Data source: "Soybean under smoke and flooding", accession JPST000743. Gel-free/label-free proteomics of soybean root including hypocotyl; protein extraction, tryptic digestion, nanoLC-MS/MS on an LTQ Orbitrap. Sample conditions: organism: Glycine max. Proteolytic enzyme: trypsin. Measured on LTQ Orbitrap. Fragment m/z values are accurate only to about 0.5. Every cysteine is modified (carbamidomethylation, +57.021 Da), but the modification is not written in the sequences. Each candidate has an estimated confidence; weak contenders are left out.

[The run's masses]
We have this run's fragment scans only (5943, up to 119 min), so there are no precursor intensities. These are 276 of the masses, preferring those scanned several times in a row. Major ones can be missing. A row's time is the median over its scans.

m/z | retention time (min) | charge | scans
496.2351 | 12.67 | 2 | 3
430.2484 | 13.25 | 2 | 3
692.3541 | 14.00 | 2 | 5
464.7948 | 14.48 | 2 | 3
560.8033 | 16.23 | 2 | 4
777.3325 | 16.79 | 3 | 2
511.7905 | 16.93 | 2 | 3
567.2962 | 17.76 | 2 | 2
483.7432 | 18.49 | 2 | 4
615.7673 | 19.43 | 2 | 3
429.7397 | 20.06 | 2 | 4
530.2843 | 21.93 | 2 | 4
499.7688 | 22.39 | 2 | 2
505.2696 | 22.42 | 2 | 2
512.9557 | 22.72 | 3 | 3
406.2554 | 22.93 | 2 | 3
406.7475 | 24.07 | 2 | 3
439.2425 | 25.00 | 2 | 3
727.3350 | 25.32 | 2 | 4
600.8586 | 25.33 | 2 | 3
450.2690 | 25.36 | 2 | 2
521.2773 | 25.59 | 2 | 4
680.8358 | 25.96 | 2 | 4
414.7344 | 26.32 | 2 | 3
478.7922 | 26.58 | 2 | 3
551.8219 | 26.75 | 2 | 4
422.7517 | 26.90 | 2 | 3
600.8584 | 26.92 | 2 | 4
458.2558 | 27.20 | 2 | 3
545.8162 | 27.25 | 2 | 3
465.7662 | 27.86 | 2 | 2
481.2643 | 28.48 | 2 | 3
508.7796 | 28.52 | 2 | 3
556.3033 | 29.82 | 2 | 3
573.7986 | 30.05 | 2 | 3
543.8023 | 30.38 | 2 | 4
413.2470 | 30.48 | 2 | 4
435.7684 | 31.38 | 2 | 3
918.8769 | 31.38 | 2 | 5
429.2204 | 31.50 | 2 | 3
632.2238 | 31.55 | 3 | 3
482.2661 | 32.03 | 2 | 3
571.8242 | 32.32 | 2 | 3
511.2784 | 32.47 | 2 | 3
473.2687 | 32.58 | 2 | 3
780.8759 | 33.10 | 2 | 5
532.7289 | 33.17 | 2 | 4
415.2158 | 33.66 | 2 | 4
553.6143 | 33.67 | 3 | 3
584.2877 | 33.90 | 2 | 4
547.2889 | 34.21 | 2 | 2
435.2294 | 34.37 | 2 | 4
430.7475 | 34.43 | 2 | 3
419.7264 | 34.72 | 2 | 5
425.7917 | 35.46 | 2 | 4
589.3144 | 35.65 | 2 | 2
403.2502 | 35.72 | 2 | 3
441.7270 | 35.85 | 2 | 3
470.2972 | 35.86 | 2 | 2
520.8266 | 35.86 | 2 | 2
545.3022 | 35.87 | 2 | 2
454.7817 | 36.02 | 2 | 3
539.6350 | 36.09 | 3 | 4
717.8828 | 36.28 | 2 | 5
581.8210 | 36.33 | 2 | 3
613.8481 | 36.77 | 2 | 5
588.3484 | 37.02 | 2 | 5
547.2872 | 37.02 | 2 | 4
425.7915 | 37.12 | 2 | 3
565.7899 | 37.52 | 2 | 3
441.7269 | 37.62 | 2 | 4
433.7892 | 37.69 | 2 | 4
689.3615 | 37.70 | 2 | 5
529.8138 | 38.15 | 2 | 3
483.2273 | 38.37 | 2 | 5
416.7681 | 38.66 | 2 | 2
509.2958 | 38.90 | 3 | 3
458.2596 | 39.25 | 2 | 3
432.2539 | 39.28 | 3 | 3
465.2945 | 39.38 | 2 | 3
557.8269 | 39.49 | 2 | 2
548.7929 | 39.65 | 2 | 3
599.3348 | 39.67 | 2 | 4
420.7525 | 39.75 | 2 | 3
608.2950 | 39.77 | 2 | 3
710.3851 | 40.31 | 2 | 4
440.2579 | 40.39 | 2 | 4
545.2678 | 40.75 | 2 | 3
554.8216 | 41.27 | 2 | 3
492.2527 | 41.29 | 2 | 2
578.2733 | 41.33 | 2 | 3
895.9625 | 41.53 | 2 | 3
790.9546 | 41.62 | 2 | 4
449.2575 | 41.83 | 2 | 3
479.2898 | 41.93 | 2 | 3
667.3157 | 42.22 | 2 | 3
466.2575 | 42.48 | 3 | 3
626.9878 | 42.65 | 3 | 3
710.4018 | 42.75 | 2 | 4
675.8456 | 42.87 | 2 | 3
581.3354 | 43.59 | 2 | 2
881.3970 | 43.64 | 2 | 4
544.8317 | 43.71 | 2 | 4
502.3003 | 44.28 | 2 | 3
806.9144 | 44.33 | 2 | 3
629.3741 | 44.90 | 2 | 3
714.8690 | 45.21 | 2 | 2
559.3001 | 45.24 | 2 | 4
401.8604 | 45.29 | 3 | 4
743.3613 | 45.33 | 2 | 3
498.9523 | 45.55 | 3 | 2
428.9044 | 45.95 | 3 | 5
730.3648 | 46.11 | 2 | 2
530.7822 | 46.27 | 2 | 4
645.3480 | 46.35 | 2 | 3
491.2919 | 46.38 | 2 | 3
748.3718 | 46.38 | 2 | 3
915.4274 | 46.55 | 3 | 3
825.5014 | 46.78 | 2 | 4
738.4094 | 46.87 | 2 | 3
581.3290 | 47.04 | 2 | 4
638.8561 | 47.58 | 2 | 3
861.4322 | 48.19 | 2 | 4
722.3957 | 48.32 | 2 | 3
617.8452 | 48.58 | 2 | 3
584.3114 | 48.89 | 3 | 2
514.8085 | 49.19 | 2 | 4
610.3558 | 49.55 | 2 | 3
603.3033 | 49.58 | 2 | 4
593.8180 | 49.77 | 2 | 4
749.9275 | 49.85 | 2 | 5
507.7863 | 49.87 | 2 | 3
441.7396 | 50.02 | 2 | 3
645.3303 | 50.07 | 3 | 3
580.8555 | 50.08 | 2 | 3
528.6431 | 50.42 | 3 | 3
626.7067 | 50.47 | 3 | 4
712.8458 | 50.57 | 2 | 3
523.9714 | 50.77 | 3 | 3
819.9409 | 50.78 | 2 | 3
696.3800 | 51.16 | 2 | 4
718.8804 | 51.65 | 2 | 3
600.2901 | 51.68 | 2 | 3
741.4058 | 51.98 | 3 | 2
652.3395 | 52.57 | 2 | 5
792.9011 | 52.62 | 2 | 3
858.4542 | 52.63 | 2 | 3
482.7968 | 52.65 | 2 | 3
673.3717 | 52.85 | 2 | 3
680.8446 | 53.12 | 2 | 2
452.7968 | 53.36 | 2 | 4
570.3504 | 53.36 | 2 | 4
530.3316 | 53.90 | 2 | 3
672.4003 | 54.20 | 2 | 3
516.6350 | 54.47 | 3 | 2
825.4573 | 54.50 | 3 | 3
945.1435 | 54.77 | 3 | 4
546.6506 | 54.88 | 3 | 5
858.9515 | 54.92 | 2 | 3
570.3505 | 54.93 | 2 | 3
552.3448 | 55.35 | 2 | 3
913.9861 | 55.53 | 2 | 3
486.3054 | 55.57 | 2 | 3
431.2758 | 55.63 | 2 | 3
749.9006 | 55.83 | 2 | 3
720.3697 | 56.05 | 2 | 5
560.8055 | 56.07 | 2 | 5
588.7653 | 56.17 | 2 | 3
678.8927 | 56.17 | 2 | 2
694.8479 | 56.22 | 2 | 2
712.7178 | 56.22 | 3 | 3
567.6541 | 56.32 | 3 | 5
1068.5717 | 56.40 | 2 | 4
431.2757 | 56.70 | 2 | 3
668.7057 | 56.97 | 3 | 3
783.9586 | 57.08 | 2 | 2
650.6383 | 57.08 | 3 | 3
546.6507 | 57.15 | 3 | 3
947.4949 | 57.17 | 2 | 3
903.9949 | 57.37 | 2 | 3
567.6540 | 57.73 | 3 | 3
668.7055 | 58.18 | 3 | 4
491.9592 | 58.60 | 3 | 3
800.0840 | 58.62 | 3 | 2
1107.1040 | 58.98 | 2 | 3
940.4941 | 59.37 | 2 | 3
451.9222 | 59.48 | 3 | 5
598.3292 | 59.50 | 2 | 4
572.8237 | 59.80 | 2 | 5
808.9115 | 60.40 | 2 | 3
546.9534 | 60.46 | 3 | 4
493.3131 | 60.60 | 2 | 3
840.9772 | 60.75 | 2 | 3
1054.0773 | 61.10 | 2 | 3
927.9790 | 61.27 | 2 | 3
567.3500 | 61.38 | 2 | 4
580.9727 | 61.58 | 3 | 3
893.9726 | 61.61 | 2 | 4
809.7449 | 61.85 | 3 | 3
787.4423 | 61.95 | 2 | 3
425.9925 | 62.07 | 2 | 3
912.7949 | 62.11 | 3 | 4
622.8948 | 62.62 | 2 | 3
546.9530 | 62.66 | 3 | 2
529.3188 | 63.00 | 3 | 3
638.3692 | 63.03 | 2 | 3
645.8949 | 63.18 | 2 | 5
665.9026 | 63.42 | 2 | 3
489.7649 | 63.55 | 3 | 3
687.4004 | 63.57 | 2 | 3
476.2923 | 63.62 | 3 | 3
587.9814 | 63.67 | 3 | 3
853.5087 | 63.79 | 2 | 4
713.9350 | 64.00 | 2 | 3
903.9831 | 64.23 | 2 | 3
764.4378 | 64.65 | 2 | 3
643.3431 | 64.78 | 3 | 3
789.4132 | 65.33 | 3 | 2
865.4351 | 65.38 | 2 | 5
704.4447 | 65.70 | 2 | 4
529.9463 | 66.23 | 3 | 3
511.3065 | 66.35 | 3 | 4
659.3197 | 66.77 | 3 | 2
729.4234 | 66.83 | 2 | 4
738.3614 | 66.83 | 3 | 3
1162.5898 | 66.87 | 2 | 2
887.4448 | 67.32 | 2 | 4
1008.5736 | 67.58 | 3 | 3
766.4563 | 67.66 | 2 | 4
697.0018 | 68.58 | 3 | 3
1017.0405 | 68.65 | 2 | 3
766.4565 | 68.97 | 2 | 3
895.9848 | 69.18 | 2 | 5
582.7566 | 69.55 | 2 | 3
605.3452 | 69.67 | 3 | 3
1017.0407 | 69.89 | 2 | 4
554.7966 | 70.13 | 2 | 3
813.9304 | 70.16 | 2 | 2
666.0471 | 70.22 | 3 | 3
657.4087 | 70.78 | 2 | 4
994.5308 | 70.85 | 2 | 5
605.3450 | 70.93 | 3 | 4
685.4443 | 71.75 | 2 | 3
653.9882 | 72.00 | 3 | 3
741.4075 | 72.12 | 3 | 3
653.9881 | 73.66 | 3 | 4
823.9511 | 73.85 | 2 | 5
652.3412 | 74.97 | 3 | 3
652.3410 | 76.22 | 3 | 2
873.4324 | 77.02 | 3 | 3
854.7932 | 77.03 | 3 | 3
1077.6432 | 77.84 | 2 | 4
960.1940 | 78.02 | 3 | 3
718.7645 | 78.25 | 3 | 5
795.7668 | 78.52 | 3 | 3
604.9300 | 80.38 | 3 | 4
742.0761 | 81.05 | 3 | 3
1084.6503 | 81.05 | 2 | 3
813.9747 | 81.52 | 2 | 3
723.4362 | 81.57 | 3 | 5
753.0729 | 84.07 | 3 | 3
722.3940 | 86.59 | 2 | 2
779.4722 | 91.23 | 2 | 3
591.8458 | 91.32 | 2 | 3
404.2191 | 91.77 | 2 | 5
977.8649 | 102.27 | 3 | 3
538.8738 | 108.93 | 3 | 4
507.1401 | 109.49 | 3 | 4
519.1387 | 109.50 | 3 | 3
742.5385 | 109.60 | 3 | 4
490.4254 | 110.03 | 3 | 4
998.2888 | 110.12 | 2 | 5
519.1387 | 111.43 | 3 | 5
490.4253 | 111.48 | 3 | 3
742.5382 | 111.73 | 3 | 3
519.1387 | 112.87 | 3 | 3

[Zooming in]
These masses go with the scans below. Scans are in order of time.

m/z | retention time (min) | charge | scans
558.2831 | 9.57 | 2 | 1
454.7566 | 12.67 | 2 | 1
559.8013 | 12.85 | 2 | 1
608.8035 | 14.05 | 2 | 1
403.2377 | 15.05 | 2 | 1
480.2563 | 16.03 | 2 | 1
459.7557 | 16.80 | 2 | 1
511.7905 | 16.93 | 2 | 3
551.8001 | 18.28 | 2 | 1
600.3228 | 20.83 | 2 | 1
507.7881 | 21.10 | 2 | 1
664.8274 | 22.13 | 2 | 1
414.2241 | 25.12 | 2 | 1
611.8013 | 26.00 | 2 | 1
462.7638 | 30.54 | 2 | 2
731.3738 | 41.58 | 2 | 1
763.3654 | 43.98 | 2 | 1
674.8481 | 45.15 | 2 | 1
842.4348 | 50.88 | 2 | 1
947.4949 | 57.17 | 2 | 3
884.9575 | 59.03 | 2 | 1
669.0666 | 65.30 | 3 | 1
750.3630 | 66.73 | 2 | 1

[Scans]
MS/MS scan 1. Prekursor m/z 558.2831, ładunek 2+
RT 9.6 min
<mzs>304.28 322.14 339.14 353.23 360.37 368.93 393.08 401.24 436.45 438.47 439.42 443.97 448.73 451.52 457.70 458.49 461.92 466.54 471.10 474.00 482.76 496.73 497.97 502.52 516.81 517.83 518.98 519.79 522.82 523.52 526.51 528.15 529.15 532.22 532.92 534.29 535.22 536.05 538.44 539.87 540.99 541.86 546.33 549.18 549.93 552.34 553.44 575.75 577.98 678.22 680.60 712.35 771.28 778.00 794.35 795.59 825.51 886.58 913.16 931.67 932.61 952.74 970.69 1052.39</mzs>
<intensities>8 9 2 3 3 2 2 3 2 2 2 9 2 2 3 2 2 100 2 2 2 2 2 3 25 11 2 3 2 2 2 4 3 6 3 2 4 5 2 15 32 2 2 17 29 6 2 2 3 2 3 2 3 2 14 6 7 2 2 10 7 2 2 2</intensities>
Top hit: AIHNQNFSGK
Chance of being right: 99%
Alternatives: none found
Peaks accounted for:
| m/z | ion |
|---|---|
| 466.54 | y8^2 |
| 549.18 | parent-H2O^2 |
| 794.35 | y7 |
| 931.67 | y8 |
| 322.14 | b3 |
| 304.28 | b3-H2O |
| 825.51 | b7 |
| 932.61 | y8 13C |
| 552.34 | y5 |
| 438.47 | y4 |
| 436.45 | b4 |
| 553.44 | y5 13C |
| 546.33 | b5-H2O |
| 534.29 | y5-H2O |

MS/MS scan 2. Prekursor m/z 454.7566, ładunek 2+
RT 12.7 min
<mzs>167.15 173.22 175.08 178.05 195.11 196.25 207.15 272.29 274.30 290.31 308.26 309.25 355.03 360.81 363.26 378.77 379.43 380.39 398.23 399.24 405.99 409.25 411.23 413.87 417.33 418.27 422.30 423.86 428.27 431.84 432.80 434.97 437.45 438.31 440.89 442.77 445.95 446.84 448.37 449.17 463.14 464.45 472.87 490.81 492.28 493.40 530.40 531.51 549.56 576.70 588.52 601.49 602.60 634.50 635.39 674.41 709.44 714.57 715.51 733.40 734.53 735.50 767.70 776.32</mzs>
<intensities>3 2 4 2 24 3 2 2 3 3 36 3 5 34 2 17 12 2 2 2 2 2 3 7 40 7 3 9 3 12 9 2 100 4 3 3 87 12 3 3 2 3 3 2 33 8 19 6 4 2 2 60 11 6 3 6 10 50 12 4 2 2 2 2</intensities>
Top hit: GHIALGNAR
Chance of being right: 99%
Alternatives: none found
Peaks accounted for:
| m/z | ion |
|---|---|
| 445.95 | parent-H2O^2 |
| 601.49 | y6 |
| 714.57 | y7 |
| 417.33 | y4 |
| 308.26 | b3 |
| 492.28 | b5 |
| 195.11 | b2 |
| 530.40 | y5 |
| 379.43 | b4 |
| 715.51 | y7 13C |
| 602.60 | y6 13C |
| 493.40 | b5 13C |
| 418.27 | y4 13C |
| 175.08 | y1 |
| 549.56 | b6 |
| 290.31 | b3-H2O |
| 167.15 | a2 |
| 380.39 | b4 13C |

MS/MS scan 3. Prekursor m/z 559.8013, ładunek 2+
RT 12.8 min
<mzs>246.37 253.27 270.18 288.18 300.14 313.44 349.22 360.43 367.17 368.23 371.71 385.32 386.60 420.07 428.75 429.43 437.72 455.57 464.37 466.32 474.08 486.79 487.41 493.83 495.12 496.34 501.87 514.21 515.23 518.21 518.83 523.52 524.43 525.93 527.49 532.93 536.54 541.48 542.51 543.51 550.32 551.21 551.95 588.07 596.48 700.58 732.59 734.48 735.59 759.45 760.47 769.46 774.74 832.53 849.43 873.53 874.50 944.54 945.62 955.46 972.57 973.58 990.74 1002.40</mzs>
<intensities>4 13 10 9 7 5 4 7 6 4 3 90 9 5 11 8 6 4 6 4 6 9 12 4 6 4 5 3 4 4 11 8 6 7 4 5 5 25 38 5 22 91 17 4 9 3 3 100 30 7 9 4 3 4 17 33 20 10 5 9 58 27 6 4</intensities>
Top hit: IRDPNYNVK
Chance of being right: 99%
Alternatives: none found
Peaks accounted for:
| m/z | ion |
|---|---|
| 734.48 | y6 |
| 551.21 | parent-H2O^2 |
| 385.32 | b3 |
| 972.57 | b8 |
| 873.53 | b7 |
| 735.59 | y6 13C |
| 973.58 | b8 13C |
| 874.50 | b7 13C |
| 849.43 | y7 |
| 253.27 | b2-NH3 |
| 270.18 | b2 |
| 944.54 | a8 |
| 955.46 | b8-NH3 |
| 596.48 | b5 |
| 486.79 | b8^2 |
| 523.52 | y4 |
| 759.45 | b6 |
| 360.43 | y3 |
| 464.37 | b4-H2O |
| 246.37 | y2 |
| 832.53 | y7-NH3 |

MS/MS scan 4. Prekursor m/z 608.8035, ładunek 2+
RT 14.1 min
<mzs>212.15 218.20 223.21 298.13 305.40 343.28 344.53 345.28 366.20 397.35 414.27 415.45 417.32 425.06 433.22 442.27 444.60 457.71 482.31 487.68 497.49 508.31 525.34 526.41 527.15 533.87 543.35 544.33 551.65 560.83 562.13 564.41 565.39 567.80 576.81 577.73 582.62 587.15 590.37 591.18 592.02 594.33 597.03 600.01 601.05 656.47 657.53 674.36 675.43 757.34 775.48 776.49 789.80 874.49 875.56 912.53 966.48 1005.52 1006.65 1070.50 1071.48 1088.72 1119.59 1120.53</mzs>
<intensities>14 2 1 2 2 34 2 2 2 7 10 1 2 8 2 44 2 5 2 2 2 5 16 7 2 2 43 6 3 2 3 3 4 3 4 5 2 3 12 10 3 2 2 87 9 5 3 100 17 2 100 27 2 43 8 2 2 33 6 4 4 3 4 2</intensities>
Top hit: PNMVTPGSQSAK
Chance of being right: 99%
Alternatives: none found
Peaks accounted for:
| m/z | ion |
|---|---|
| 674.36 | y7 |
| 775.48 | y8 |
| 600.01 | parent-H2O^2 |
| 442.27 | b4 |
| 874.49 | y9 |
| 543.35 | b5 |
| 343.28 | b3 |
| 1005.52 | y10 |
| 776.49 | y8 13C |
| 675.43 | y7 13C |
| 525.34 | b5-H2O |
| 212.15 | b2 |
| 414.27 | a4 |
| 875.56 | y9 13C |
| 1006.65 | y10 13C |
| 544.33 | b5 13C |
| 656.47 | y7-H2O |
| 1119.59 | y11 |
| 1070.50 | b11 |
| 657.53 | y7-H2O 13C |
| 433.22 | y4 |
| 757.34 | y8-H2O |
| 1120.53 | y11 13C |
| 912.53 | b9 |
| 218.20 | y2 |

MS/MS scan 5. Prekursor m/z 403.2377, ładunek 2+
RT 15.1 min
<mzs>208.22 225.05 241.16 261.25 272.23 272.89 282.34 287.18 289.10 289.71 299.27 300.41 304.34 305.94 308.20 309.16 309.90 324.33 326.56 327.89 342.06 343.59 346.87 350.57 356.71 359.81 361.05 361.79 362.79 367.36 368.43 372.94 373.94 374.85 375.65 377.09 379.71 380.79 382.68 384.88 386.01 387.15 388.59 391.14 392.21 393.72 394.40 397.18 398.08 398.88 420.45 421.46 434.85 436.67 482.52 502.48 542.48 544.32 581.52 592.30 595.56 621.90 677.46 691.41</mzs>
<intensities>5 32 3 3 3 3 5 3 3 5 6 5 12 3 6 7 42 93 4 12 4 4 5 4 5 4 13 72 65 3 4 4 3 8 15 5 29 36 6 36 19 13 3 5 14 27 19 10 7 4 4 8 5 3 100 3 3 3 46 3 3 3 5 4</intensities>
Top hit: SHVPLPR
Chance of being right: 95%
Alternatives: none found
Peaks accounted for:
| m/z | ion |
|---|---|
| 482.52 | y4 |
| 324.33 | b3 |
| 581.52 | y5 |
| 225.05 | b2 |
| 394.40 | parent-H2O^2 |
| 421.46 | b4 |
| 272.23 | y2 |

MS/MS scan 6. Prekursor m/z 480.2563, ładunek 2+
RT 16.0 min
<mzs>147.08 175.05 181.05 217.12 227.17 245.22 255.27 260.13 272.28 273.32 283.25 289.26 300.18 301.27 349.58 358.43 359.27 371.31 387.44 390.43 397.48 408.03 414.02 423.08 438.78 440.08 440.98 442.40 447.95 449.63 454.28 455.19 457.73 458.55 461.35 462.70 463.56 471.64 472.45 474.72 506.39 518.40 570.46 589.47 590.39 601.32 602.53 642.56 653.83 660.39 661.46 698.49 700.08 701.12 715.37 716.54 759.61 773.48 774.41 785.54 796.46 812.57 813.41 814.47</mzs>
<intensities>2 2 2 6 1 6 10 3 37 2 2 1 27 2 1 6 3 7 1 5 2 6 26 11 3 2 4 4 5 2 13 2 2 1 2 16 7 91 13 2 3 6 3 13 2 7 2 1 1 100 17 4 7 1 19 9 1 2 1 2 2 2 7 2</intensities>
Top hit: WIAAQTNR
Chance of being right: 99%
Alternatives: none found
Peaks accounted for:
| m/z | ion |
|---|---|
| 660.39 | y6 |
| 471.64 | parent-H2O^2 |
| 272.28 | a2 |
| 300.18 | b2 |
| 661.46 | y6 13C |
| 589.47 | y5 |
| 371.31 | b3 |
| 518.40 | y4 |
| 390.43 | y3 |
| 442.40 | b4 |
| 570.46 | b5 |
| 590.39 | y5 13C |

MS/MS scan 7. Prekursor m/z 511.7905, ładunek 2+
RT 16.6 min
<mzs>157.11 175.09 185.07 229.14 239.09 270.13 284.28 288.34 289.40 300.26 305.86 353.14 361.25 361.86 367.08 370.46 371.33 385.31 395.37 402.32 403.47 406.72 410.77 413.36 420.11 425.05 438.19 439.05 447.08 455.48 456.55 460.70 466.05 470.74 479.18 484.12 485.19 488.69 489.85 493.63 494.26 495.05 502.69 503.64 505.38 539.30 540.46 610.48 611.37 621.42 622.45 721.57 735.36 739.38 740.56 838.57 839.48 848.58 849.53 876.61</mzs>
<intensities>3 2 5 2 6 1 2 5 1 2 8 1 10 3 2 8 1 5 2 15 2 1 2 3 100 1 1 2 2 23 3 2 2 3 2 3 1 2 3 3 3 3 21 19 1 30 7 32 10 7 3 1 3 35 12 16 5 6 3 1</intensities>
Top hit: LAVEAHNIR
Chance of being right: 99%
Alternatives: none found
Peaks accounted for:
| m/z | ion |
|---|---|
| 420.11 | y7^2 |
| 739.38 | y6 |
| 610.48 | y5 |
| 539.30 | y4 |
| 455.48 | y8^2 |
| 502.69 | parent-H2O^2 |
| 838.57 | y7 |
| 402.32 | y3 |
| 740.56 | y6 13C |
| 361.25 | y6-H2O^2 |
| 611.37 | y5 13C |
| 305.86 | y5^2 |
| 370.46 | y6^2 |
| 621.42 | b6 |
| 540.46 | y4 13C |
| 848.58 | b8 |
| 839.48 | y7 13C |
| 185.07 | b2 |
| 288.34 | y2 |
| 735.36 | b7 |
| 413.36 | b4 |
| 849.53 | b8 13C |
| 622.45 | b6 13C |
| 284.28 | b3 |
| 403.47 | y3 13C |
| 395.37 | b4-H2O |

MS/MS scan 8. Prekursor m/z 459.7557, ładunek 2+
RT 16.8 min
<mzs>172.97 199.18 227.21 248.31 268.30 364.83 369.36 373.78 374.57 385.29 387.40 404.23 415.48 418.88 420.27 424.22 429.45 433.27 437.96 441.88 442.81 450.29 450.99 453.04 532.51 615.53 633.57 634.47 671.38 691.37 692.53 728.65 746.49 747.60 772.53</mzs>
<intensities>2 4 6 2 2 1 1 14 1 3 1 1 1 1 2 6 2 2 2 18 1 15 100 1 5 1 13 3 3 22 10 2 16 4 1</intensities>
Top hit: ATLTFHTK
Chance of being right: 99%
Alternatives: none found
Peaks accounted for:
| m/z | ion |
|---|---|
| 450.99 | parent-H2O^2 |
| 746.49 | y6 |
| 373.78 | y6^2 |
| 633.57 | y5 |
| 424.22 | y7^2 |
| 532.51 | y4 |
| 747.60 | y6 13C |
| 671.38 | b6 |
| 634.47 | y5 13C |
| 385.29 | y3 |
| 268.30 | b3-H2O |
| 248.31 | y2 |

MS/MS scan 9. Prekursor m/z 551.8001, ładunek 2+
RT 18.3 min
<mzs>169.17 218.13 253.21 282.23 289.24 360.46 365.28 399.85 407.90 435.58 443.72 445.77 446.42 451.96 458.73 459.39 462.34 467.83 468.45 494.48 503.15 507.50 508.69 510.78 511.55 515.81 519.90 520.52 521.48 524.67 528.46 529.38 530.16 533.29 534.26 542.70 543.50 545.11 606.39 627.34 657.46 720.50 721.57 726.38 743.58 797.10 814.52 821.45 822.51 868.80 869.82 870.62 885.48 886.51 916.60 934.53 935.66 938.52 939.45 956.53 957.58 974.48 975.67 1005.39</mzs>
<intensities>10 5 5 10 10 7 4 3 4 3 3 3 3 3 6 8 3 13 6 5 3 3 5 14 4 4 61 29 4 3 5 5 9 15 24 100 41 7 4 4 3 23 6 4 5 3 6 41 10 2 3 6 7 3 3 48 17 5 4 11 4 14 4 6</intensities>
Top hit: PALTNM(+15.99)VAAAK
Chance of being right: 99%
Alternatives: none found
Peaks accounted for:
| m/z | ion |
|---|---|
| 542.70 | parent-H2O^2 |
| 934.53 | y9 |
| 821.45 | y8 |
| 720.50 | y7 |
| 935.66 | y9 13C |
| 467.83 | y9^2 |
| 956.53 | b10 |
| 282.23 | b3 |
| 169.17 | b2 |
| 822.51 | y8 13C |
| 289.24 | y3 |
| 459.39 | y5 |
| 885.48 | b9 |
| 814.52 | b8 |
| 721.57 | y7 13C |
| 938.52 | b10-H2O |
| 218.13 | y2 |
| 627.34 | b6-NH3 |
| 957.58 | b10 13C |
| 365.28 | b4-H2O |
| 606.39 | y6 |
| 726.38 | b7-NH3 |
| 916.60 | y9-H2O |
| 886.51 | b9 13C |

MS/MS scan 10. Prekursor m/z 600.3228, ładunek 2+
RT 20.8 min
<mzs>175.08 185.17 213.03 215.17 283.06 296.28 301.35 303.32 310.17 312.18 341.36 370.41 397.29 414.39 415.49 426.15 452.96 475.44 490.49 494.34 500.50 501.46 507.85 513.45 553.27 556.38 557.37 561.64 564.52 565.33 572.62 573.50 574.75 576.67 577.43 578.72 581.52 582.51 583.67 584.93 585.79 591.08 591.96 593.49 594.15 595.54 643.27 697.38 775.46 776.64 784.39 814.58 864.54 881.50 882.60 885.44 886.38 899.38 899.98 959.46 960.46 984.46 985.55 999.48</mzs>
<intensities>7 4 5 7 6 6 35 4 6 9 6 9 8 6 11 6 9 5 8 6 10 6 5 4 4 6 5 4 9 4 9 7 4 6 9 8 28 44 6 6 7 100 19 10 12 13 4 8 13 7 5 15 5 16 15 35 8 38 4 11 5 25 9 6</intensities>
Top hit: SLNAGNAASLPGK
Chance of being right: 99%
Alternatives: none found
Peaks accounted for:
| m/z | ion |
|---|---|
| 591.08 | parent-H2O^2 |
| 899.38 | b10 |
| 301.35 | y3 |
| 885.44 | y10 |
| 881.50 | b10-H2O |
| 814.58 | y9 |
| 415.49 | a5 |
| 500.50 | y11^2 |
| 370.41 | y8-H2O^2 |
| 572.62 | y6 |
| 397.29 | y4-NH3 |
| 886.38 | y10 13C |
| 414.39 | y4 |

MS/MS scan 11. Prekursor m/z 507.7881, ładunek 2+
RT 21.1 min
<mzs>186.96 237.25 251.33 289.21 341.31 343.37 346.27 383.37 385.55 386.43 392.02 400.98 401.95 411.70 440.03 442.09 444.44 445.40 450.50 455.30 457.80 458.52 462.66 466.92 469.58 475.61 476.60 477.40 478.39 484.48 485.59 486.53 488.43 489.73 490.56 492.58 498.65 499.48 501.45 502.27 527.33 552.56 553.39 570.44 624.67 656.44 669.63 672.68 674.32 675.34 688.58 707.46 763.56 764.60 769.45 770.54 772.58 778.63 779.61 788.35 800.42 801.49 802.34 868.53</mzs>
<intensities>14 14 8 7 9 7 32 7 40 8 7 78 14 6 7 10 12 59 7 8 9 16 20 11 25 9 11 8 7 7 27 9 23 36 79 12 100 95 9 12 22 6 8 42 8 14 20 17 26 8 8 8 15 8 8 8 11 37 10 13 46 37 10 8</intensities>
Top hit: TIQNIVGNR
Chance of being right: 95%
Alternatives: none found
Peaks accounted for:
| m/z | ion |
|---|---|
| 498.65 | parent-H2O^2 |
| 400.98 | y7^2 |
| 445.40 | y4 |
| 800.42 | y7 |
| 570.44 | b5 |
| 346.27 | y3 |
| 669.63 | b6 |
| 672.68 | y6 |
| 553.39 | b5-NH3 |
| 289.21 | y2 |
| 343.37 | b3 |
| 552.56 | b5-H2O |

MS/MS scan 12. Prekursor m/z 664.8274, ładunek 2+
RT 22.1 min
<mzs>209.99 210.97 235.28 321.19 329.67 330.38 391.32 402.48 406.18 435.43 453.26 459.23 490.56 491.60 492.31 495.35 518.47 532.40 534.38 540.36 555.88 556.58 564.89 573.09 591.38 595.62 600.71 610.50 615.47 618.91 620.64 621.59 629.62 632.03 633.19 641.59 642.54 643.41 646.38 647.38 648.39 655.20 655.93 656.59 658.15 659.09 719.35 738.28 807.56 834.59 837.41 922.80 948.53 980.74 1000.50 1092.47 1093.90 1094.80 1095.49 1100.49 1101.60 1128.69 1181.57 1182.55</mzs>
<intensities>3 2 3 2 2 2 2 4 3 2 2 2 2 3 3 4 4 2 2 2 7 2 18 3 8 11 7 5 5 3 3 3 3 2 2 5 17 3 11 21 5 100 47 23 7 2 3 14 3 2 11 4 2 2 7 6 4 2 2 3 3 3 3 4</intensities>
Top hit: VTQYVQDNFSK
Chance of being right: 99%
Alternatives: none found
Peaks accounted for:
| m/z | ion |
|---|---|
| 655.93 | parent-H2O^2 |
| 564.89 | y9^2 |
| 738.28 | y6 |
| 837.41 | y7 |
| 591.38 | b5 |
| 1000.50 | y8 |
| 495.35 | y4 |
| 1182.55 | b10 |
| 492.31 | b4 |
| 719.35 | b6 |
| 1128.69 | y9 |
| 948.53 | b8 |
| 1095.49 | b9 |

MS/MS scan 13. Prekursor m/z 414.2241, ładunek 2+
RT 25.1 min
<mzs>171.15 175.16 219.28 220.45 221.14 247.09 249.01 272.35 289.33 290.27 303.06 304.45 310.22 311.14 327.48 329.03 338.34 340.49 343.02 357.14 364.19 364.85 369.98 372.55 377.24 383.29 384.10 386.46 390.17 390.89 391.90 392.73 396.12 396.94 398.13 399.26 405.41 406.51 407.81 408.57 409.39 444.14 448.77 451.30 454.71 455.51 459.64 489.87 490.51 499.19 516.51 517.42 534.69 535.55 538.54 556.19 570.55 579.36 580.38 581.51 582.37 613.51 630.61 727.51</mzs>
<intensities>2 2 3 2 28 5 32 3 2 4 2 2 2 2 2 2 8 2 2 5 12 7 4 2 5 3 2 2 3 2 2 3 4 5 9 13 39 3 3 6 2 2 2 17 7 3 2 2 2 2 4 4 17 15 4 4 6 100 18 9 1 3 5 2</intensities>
Top hit: TFAAVYR
Chance of being right: 80%
Alternatives: none found
Peaks accounted for:
| m/z | ion |
|---|---|
| 579.36 | y5 |
| 405.41 | parent-H2O^2 |
| 249.01 | b2 |
| 221.14 | a2 |
| 580.38 | y5 13C |
| 364.19 | y6^2 |
| 338.34 | y2 |
| 175.16 | y1 |

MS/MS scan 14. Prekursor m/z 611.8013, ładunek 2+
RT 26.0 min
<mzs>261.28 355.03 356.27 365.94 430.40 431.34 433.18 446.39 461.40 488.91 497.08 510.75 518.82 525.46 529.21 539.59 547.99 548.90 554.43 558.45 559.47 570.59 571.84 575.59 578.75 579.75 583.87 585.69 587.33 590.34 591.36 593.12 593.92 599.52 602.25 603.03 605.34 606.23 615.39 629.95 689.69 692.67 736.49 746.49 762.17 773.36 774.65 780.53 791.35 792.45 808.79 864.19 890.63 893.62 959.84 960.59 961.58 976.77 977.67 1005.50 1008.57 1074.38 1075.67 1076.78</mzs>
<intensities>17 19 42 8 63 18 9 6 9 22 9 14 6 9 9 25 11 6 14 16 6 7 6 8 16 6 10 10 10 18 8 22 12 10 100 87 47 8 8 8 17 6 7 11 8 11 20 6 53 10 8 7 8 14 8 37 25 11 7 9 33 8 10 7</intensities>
Top hit: LTDFGVEGADAK
Chance of being right: 99%
Alternatives: none found
Peaks accounted for:
| m/z | ion |
|---|---|
| 1008.57 | y10 |
| 590.34 | y6 |
| 893.62 | y9 |
| 746.49 | y8 |
| 1005.50 | b10 |
| 461.40 | y5 |
| 591.36 | y6 13C |
| 615.39 | b6-H2O |
| 890.63 | b9 |

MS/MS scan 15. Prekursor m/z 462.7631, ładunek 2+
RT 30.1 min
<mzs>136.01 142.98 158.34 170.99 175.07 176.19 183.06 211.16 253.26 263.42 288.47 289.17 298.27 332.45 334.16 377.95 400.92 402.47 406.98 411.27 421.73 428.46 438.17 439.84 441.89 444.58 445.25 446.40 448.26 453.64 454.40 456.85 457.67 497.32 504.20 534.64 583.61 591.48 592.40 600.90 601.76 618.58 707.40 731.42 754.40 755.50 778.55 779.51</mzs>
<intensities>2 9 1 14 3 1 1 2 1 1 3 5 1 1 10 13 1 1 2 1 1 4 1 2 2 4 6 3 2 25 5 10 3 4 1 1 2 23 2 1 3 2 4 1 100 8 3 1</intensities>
Top hit: GLYYPIAK
Chance of being right: 95%
Alternatives: none found
Peaks accounted for:
| m/z | ion |
|---|---|
| 754.40 | y6 |
| 453.64 | parent-H2O^2 |
| 591.48 | y5 |
| 170.99 | b2 |
| 377.95 | y6^2 |
| 334.16 | b3 |
| 142.98 | a2 |
| 755.50 | y6 13C |
| 428.46 | y4 |
| 707.40 | b6 |
| 497.32 | b4 |
| 778.55 | b7 |
| 592.40 | y5 13C |
| 779.51 | b7 13C |

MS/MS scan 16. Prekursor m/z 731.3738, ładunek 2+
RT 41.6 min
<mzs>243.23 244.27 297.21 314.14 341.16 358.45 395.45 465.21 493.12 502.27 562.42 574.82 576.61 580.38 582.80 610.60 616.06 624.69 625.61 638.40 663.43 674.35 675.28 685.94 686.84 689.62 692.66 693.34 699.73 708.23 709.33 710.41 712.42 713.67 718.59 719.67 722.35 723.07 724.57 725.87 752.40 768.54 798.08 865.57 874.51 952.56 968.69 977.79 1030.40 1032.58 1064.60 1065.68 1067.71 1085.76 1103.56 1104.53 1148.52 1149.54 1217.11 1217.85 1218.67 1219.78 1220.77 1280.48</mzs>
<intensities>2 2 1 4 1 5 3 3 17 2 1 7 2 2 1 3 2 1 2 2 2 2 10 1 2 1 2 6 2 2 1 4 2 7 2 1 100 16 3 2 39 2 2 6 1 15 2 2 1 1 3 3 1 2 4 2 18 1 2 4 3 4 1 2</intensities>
Top hit: QNAPVSLPMETFK
Chance of being right: 99%
Alternatives: none found
Peaks accounted for:
| m/z | ion |
|---|---|
| 722.35 | parent-H2O^2 |
| 752.40 | y6 |
| 1148.52 | y10 |
| 493.12 | b5-NH3 |
| 952.56 | y8 |
| 574.82 | y10^2 |
| 865.57 | y7 |
| 693.34 | b7-NH3 |
| 1219.78 | y11 |
| 710.41 | b7 |
| 314.14 | b3 |
| 610.60 | y11^2 |
| 395.45 | y3 |
| 580.38 | b6-NH3 |
| 1149.54 | y10 13C |
| 1220.77 | y11 13C |

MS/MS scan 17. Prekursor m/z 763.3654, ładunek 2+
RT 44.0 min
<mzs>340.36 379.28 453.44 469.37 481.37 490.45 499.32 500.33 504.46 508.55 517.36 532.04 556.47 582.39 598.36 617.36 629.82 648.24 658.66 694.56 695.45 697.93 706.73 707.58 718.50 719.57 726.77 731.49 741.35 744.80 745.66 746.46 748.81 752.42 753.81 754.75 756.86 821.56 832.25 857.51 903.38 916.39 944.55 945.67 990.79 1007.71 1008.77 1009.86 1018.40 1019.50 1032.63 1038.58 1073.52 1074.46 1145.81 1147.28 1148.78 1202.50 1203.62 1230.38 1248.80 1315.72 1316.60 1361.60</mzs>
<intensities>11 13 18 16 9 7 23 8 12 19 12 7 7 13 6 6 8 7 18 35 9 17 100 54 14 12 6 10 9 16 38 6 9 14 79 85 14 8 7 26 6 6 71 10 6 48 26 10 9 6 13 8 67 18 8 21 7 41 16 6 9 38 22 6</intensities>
Top hit: LPLEESYWETMK
Chance of being right: 99%
Alternatives: none found
Peaks accounted for:
| m/z | ion |
|---|---|
| 706.73 | y11^2 |
| 754.75 | parent-H2O^2 |
| 944.55 | y7 |
| 1073.52 | y8 |
| 1202.50 | y9 |
| 1315.72 | y10 |
| 694.56 | y5 |
| 857.51 | y6 |
| 1316.60 | y10 13C |
| 508.55 | y4 |
| 658.66 | y10^2 |
| 453.44 | b4 |
| 1074.46 | y8 13C |
| 1203.62 | y9 13C |
| 582.39 | b5 |
| 379.28 | y3 |
| 945.67 | y7 13C |
| 1248.80 | b10 |
| 695.45 | y5 13C |
| 490.45 | y4-H2O |
| 1361.60 | b11-H2O |

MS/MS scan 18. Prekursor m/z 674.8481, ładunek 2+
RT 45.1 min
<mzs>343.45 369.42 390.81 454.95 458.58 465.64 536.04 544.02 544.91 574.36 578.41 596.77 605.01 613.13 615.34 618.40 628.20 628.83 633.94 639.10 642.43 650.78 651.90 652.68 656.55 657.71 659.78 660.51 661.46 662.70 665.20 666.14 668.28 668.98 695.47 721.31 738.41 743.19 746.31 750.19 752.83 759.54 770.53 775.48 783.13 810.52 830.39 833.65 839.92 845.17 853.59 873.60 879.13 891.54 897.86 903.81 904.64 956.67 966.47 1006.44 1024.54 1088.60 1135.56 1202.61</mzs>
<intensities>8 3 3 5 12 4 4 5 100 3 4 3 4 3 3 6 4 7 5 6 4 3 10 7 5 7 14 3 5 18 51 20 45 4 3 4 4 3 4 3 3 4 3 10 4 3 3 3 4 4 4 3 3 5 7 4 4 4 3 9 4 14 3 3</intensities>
Top hit: FLPSEFGLDPAR
Chance of being right: 99%
Alternatives: none found
Peaks accounted for:
| m/z | ion |
|---|---|
| 544.91 | y10^2 |
| 1088.60 | y10 |
| 458.58 | y4 |
| 775.48 | y7 |
| 1006.44 | b9 |
| 343.45 | y3 |
| 891.54 | b8 |
| 721.31 | b6 |
| 574.36 | b5 |
| 873.60 | b8-H2O |

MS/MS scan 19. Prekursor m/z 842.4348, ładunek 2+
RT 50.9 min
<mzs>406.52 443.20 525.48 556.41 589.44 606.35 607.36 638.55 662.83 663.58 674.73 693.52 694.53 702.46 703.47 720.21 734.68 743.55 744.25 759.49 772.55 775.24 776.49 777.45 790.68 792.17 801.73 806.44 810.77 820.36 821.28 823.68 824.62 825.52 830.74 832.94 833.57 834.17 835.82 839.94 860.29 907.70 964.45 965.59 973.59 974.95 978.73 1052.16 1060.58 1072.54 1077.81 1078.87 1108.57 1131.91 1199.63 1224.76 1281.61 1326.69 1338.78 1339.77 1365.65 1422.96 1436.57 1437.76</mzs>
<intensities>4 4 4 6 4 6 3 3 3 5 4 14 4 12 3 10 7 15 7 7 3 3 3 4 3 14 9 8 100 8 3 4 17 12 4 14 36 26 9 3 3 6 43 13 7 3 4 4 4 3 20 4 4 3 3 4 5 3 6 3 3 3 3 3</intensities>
Top hit: TPM(+15.99)GGFLGTLSSLSATK
Chance of being right: 99%
Alternatives: none found
Peaks accounted for:
| m/z | ion |
|---|---|
| 964.45 | y10 |
| 833.57 | parent-H2O^2 |
| 1077.81 | y11 |
| 743.55 | y15^2 |
| 693.52 | y7 |
| 792.17 | y16^2 |
| 965.59 | y10 13C |
| 702.46 | b7-H2O |
| 720.21 | b7 |
| 806.44 | y8 |
| 973.59 | b10-H2O |
| 759.49 | b8-H2O |
| 606.35 | y6 |
| 907.70 | y9 |
| 1338.78 | y14 |
| 1281.61 | y13 |
| 694.53 | y7 13C |
| 1078.87 | y11 13C |
| 1224.76 | y12 |
| 777.45 | b8 |
| 860.29 | b9-H2O |
| 1437.76 | b15 13C |
| 1436.57 | b15 |
| 1365.65 | b14 |
| 1339.77 | y14 13C |
| 703.47 | b7-H2O 13C |

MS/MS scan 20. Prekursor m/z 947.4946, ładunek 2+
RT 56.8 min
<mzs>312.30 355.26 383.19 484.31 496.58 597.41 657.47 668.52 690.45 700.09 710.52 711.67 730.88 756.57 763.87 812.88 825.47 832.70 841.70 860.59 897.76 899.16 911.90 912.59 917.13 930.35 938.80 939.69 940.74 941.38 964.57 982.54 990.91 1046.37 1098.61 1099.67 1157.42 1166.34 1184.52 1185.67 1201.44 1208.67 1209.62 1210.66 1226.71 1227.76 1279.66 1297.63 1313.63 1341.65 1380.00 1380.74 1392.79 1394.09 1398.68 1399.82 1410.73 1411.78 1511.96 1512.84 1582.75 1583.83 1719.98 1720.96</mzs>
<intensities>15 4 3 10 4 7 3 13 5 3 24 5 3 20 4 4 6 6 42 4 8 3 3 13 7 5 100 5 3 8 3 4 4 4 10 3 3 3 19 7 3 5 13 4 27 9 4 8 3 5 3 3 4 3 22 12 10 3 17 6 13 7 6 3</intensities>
Top hit: IVGIIGDQWSDLLGDHR
Chance of being right: 99%
Alternatives: none found
Peaks accounted for:
| m/z | ion |
|---|---|
| 938.80 | parent-H2O^2 |
| 841.70 | y15^2 |
| 1226.71 | y10 |
| 710.52 | y6 |
| 1398.68 | y12 |
| 756.57 | y13^2 |
| 1184.52 | b11 |
| 1511.96 | y13 |
| 312.30 | y2 |
| 1209.62 | y10-NH3 |
| 1582.75 | b15 |
| 912.59 | y8 |
| 668.52 | b7 |
| 1399.82 | y12 13C |
| 484.31 | y4 |
| 1410.73 | b13 |
| 1098.61 | y9 |
| 1227.76 | y10 13C |
| 1297.63 | b12 |
| 1185.67 | b11 13C |
| 1583.83 | b15 13C |
| 597.41 | y5 |
| 1719.98 | b16 |
| 1512.84 | y13 13C |
| 825.47 | y7 |
| 1208.67 | y10-H2O |
| 711.67 | y6 13C |
| 1341.65 | y11 |
| 982.54 | b9 |
| 1392.79 | b13-H2O |
| 1210.66 | y10-NH3 13C |
| 355.26 | a4 |
| 1279.66 | b12-H2O |
| 496.58 | b5 |
| 1720.96 | b16 13C |
| 1411.78 | b13 13C |
| 1380.74 | y12-H2O |
| 700.09 | y12^2 |
| 1099.67 | y9 13C |
| 964.57 | b9-H2O |

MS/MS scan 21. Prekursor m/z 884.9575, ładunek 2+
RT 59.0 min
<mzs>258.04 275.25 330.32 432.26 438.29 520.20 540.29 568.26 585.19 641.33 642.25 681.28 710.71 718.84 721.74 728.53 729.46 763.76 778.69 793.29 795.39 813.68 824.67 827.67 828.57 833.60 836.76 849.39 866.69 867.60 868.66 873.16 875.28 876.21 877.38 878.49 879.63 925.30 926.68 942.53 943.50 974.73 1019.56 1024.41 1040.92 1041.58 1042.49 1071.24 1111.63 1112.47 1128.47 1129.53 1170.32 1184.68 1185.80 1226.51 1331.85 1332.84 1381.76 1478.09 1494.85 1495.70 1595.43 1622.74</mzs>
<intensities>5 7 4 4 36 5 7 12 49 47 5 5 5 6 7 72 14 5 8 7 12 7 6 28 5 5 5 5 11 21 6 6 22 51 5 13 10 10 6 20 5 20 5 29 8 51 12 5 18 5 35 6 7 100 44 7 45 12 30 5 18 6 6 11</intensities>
Top hit: NCYFPLFVSPGVLQK
Chance of being right: 99%
Alternatives: none found
Peaks accounted for:
| m/z | ion |
|---|---|
| 1184.68 | y11 |
| 728.53 | y7 |
| 1041.58 | b8 |
| 876.21 | parent-H2O^2 |
| 585.19 | b4 |
| 641.33 | y6 |
| 1331.85 | y12 |
| 1185.80 | y11 13C |
| 438.29 | b3 |
| 1128.47 | b9 |
| 1381.76 | b12 |
| 1024.41 | b8-NH3 |
| 827.67 | y8 |
| 974.73 | y9 |
| 942.53 | b7 |
| 1111.63 | b9-NH3 |
| 1494.85 | b13 or y13 |
| 729.46 | y7 13C |
| 1042.49 | b8 13C |
| 795.39 | b6 |
| 1332.84 | y12 13C |
| 568.26 | b4-NH3 |
| 1622.74 | b14 |
| 925.30 | b7-NH3 |
| 1129.53 | b9 13C |
| 828.57 | y8 13C |
| 642.25 | y6 13C |
| 943.50 | b7 13C |
| 1112.47 | b9-NH3 13C |
| 710.71 | y7-H2O |

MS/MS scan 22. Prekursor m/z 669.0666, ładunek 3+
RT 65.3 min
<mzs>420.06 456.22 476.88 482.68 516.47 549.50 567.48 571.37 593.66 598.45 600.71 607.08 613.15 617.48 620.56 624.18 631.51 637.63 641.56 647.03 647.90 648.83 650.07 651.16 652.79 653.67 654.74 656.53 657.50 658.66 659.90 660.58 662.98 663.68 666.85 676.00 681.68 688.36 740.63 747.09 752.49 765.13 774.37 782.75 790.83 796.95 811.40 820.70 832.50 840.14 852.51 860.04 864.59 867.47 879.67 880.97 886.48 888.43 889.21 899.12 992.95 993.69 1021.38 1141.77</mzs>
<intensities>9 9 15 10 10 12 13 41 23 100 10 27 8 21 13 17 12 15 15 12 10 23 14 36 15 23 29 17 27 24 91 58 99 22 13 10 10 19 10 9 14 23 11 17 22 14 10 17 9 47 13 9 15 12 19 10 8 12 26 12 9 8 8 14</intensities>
Top hit: ILKPDLIAPGVNILAGWSK
Chance of being right: 99%
Alternatives: none found
Peaks accounted for:
| m/z | ion |
|---|---|
| 571.37 | y11^2 |
| 607.08 | y12^2 |
| 765.13 | b15^2 |
| 864.59 | b8 |
| 1141.77 | y11 |
| 567.48 | b5 |
| 888.43 | y8 |
| 774.37 | y7 |
| 420.06 | y3 |
| 886.48 | b17^2 |

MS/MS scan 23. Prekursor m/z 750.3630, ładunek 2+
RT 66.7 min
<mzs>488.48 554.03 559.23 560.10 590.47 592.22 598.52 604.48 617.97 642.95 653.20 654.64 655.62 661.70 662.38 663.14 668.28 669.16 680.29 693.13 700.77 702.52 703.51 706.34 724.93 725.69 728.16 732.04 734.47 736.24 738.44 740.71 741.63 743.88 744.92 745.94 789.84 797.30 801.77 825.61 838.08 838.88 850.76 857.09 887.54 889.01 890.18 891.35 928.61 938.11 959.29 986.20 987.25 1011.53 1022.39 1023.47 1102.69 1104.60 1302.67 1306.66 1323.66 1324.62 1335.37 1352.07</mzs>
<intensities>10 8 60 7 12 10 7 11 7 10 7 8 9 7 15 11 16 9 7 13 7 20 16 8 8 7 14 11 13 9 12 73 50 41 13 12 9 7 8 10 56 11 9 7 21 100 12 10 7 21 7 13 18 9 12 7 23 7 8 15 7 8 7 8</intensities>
Top hit: none found

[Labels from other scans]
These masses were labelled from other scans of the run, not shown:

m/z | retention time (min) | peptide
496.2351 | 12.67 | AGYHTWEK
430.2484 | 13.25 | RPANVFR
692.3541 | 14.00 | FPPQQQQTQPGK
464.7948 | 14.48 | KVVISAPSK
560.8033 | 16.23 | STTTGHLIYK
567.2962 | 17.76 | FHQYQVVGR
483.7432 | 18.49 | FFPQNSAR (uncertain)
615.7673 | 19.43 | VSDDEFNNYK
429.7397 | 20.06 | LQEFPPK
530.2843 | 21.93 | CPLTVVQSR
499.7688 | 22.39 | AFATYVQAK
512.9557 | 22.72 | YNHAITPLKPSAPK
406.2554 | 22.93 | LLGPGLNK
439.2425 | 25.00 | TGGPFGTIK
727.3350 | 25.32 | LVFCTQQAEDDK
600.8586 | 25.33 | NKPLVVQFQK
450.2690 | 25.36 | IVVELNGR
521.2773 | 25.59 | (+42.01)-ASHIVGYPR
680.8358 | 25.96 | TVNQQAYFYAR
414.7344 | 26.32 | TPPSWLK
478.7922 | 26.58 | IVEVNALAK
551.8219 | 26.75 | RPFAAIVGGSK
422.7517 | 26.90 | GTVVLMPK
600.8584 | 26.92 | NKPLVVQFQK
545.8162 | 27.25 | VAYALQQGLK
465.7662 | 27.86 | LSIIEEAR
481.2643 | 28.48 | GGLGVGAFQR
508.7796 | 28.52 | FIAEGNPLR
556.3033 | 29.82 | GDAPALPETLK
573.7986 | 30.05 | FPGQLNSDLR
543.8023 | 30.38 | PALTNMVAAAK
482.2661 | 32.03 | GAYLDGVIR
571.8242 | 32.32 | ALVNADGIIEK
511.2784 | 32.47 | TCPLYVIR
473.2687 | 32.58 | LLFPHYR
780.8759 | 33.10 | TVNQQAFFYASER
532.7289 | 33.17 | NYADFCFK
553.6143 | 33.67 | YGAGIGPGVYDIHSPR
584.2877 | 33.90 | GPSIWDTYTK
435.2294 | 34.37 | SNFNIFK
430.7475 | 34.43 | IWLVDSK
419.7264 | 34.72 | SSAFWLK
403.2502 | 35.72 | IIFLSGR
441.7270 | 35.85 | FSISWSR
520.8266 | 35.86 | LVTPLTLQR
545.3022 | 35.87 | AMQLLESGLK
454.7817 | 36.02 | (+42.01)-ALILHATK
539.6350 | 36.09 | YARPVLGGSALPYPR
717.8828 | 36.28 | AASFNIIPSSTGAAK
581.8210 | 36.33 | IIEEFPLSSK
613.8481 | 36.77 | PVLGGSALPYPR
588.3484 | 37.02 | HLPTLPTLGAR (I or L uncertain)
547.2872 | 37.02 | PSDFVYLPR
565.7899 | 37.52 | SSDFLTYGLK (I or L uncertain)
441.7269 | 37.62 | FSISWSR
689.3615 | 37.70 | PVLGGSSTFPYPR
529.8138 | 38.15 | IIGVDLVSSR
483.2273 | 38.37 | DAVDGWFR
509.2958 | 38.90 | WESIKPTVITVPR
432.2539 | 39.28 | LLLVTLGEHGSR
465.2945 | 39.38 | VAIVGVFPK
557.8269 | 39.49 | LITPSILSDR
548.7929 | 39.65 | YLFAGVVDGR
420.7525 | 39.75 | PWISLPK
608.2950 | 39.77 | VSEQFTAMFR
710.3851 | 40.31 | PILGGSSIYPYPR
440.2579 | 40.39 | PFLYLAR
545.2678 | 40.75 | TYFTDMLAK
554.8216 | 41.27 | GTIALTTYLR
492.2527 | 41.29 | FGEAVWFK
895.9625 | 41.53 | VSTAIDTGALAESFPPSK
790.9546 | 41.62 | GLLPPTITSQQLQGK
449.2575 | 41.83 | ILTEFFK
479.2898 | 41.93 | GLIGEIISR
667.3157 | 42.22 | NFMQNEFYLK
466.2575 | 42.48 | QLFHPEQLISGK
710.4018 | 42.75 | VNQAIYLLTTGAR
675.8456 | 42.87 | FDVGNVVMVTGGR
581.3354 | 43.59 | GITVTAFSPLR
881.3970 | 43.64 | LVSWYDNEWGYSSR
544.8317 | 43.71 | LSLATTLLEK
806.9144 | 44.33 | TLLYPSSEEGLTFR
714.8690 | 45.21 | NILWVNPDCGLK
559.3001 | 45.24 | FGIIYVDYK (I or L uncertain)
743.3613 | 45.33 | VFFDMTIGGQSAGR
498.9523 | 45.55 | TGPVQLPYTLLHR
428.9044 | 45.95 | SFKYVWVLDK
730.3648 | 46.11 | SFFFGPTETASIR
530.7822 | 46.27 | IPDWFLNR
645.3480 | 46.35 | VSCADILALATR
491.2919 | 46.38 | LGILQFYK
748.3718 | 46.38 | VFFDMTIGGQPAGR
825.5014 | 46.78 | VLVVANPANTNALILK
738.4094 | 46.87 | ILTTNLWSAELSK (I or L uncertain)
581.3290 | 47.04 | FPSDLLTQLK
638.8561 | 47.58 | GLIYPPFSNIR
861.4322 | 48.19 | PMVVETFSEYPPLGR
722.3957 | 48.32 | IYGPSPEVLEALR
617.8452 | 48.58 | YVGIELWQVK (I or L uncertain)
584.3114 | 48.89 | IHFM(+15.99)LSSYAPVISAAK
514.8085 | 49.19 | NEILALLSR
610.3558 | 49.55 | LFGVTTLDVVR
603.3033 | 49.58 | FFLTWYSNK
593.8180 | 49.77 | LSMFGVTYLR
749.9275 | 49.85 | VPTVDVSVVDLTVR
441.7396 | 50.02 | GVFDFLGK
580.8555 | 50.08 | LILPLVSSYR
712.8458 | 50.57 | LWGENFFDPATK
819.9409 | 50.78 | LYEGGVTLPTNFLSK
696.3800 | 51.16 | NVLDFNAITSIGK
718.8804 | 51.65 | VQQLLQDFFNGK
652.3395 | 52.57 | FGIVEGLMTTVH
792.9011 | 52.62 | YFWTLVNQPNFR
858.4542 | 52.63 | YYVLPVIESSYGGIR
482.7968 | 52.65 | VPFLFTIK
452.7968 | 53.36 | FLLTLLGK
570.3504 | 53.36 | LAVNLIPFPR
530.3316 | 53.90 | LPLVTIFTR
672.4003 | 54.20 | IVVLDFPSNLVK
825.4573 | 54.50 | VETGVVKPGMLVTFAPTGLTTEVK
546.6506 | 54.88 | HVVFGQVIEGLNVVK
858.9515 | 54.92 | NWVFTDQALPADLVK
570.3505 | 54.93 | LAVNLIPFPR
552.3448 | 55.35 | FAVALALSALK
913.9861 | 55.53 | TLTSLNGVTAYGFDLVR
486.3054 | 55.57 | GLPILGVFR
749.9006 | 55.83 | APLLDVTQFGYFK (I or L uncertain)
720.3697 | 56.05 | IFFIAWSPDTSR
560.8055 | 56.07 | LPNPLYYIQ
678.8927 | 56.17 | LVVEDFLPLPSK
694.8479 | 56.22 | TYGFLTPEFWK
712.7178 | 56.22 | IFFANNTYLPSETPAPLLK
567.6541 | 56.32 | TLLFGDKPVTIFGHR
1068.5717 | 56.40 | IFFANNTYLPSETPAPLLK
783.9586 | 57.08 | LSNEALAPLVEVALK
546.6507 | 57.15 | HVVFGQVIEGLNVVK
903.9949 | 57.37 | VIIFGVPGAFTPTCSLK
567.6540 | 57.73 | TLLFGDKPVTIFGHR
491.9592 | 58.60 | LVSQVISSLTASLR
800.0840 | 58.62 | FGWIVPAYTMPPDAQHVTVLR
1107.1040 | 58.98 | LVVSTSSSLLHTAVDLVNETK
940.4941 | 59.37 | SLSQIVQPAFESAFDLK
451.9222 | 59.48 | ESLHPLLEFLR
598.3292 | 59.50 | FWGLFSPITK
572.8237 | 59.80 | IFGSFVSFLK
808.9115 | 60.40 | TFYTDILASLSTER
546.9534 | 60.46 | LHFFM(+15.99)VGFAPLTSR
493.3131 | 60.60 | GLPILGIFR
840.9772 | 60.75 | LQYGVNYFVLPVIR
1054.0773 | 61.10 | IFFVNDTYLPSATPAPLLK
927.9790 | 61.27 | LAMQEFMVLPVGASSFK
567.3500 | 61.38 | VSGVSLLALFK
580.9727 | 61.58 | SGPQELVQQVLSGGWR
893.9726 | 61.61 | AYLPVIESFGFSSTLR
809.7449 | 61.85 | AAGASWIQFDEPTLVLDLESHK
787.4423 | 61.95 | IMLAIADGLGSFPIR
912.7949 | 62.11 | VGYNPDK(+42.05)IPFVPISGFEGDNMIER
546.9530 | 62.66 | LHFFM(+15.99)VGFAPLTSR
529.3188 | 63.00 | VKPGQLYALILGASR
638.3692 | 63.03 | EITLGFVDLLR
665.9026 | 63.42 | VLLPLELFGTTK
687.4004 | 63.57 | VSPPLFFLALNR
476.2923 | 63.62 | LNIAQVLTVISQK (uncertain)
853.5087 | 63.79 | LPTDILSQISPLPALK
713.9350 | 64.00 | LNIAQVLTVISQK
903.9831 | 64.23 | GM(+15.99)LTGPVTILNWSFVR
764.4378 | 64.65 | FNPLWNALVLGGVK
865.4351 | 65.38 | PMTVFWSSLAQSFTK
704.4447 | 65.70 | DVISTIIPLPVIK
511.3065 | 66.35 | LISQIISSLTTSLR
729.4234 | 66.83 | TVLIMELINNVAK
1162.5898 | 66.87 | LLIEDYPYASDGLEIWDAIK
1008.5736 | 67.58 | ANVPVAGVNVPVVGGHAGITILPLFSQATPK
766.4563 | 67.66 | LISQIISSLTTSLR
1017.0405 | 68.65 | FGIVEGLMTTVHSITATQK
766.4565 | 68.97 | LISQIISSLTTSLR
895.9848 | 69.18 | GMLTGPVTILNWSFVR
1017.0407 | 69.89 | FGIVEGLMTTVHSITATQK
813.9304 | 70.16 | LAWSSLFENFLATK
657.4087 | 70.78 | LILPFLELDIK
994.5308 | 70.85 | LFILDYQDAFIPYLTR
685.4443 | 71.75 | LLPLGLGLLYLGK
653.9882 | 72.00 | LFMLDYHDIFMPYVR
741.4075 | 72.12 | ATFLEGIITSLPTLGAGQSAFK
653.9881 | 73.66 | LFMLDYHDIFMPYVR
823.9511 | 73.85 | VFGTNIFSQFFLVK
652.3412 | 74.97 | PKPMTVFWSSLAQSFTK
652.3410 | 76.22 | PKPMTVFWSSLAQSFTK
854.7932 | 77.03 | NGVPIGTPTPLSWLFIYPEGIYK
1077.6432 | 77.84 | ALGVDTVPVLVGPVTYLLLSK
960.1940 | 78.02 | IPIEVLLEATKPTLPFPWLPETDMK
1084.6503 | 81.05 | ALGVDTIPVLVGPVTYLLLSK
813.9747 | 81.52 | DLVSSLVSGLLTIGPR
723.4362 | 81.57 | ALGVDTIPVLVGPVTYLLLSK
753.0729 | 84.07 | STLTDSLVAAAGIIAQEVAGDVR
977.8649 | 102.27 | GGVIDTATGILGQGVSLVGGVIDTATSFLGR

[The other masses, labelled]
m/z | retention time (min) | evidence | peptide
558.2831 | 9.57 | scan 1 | AIHNQNFSGK
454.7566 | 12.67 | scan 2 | GHIALGNAR
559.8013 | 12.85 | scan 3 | IRDPNYNVK
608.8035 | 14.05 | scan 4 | PNMVTPGSQSAK
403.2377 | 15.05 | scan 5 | SHVPLPR
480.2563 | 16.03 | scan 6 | WIAAQTNR
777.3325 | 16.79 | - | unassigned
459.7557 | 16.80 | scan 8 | ATLTFHTK
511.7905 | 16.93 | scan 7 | LAVEAHNIR
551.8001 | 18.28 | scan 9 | PALTNM(+15.99)VAAAK
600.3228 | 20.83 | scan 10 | SLNAGNAASLPGK
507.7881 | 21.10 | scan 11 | TIQNIVGNR
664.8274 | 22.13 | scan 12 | VTQYVQDNFSK
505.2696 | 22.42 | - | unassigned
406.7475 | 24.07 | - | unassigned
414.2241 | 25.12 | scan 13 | TFAAVYR (uncertain)
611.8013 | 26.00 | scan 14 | LTDFGVEGADAK
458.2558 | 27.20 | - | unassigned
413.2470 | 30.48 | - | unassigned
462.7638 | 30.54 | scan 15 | GLYYPIAK
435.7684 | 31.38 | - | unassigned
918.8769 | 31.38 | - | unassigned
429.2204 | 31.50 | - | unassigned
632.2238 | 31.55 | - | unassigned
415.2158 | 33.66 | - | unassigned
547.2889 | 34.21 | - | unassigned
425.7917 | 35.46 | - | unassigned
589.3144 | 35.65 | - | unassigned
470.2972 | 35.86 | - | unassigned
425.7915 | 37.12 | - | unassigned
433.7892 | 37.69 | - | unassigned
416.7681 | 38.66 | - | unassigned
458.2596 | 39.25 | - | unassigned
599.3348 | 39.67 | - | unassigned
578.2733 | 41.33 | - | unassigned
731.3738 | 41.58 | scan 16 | QNAPVSLPMETFK
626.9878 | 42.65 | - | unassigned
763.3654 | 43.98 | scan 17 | LPLEESYWETMK
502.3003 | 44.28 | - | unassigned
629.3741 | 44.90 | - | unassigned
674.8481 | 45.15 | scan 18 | FLPSEFGLDPAR
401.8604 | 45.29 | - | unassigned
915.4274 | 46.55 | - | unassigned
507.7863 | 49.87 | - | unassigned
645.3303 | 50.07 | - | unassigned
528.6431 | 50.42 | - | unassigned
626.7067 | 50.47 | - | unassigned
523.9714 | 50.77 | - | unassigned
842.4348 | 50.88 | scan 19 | TPM(+15.99)GGFLGTLSSLSATK
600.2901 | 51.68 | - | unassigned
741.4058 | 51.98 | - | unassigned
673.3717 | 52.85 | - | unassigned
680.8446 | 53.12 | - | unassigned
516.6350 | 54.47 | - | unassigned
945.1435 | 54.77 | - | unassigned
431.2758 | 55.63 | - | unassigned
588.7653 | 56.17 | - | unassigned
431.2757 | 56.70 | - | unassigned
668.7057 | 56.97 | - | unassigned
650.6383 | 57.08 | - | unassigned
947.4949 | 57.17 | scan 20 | IVGIIGDQWSDLLGDHR
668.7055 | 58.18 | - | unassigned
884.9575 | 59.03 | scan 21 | NCYFPLFVSPGVLQK
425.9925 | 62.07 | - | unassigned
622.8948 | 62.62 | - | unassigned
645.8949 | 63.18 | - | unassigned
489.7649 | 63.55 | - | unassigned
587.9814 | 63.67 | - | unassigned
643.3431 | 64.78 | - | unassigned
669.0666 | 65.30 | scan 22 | ILKPDLIAPGVNILAGWSK
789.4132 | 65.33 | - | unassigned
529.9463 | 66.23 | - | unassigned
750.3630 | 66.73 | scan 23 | unassigned
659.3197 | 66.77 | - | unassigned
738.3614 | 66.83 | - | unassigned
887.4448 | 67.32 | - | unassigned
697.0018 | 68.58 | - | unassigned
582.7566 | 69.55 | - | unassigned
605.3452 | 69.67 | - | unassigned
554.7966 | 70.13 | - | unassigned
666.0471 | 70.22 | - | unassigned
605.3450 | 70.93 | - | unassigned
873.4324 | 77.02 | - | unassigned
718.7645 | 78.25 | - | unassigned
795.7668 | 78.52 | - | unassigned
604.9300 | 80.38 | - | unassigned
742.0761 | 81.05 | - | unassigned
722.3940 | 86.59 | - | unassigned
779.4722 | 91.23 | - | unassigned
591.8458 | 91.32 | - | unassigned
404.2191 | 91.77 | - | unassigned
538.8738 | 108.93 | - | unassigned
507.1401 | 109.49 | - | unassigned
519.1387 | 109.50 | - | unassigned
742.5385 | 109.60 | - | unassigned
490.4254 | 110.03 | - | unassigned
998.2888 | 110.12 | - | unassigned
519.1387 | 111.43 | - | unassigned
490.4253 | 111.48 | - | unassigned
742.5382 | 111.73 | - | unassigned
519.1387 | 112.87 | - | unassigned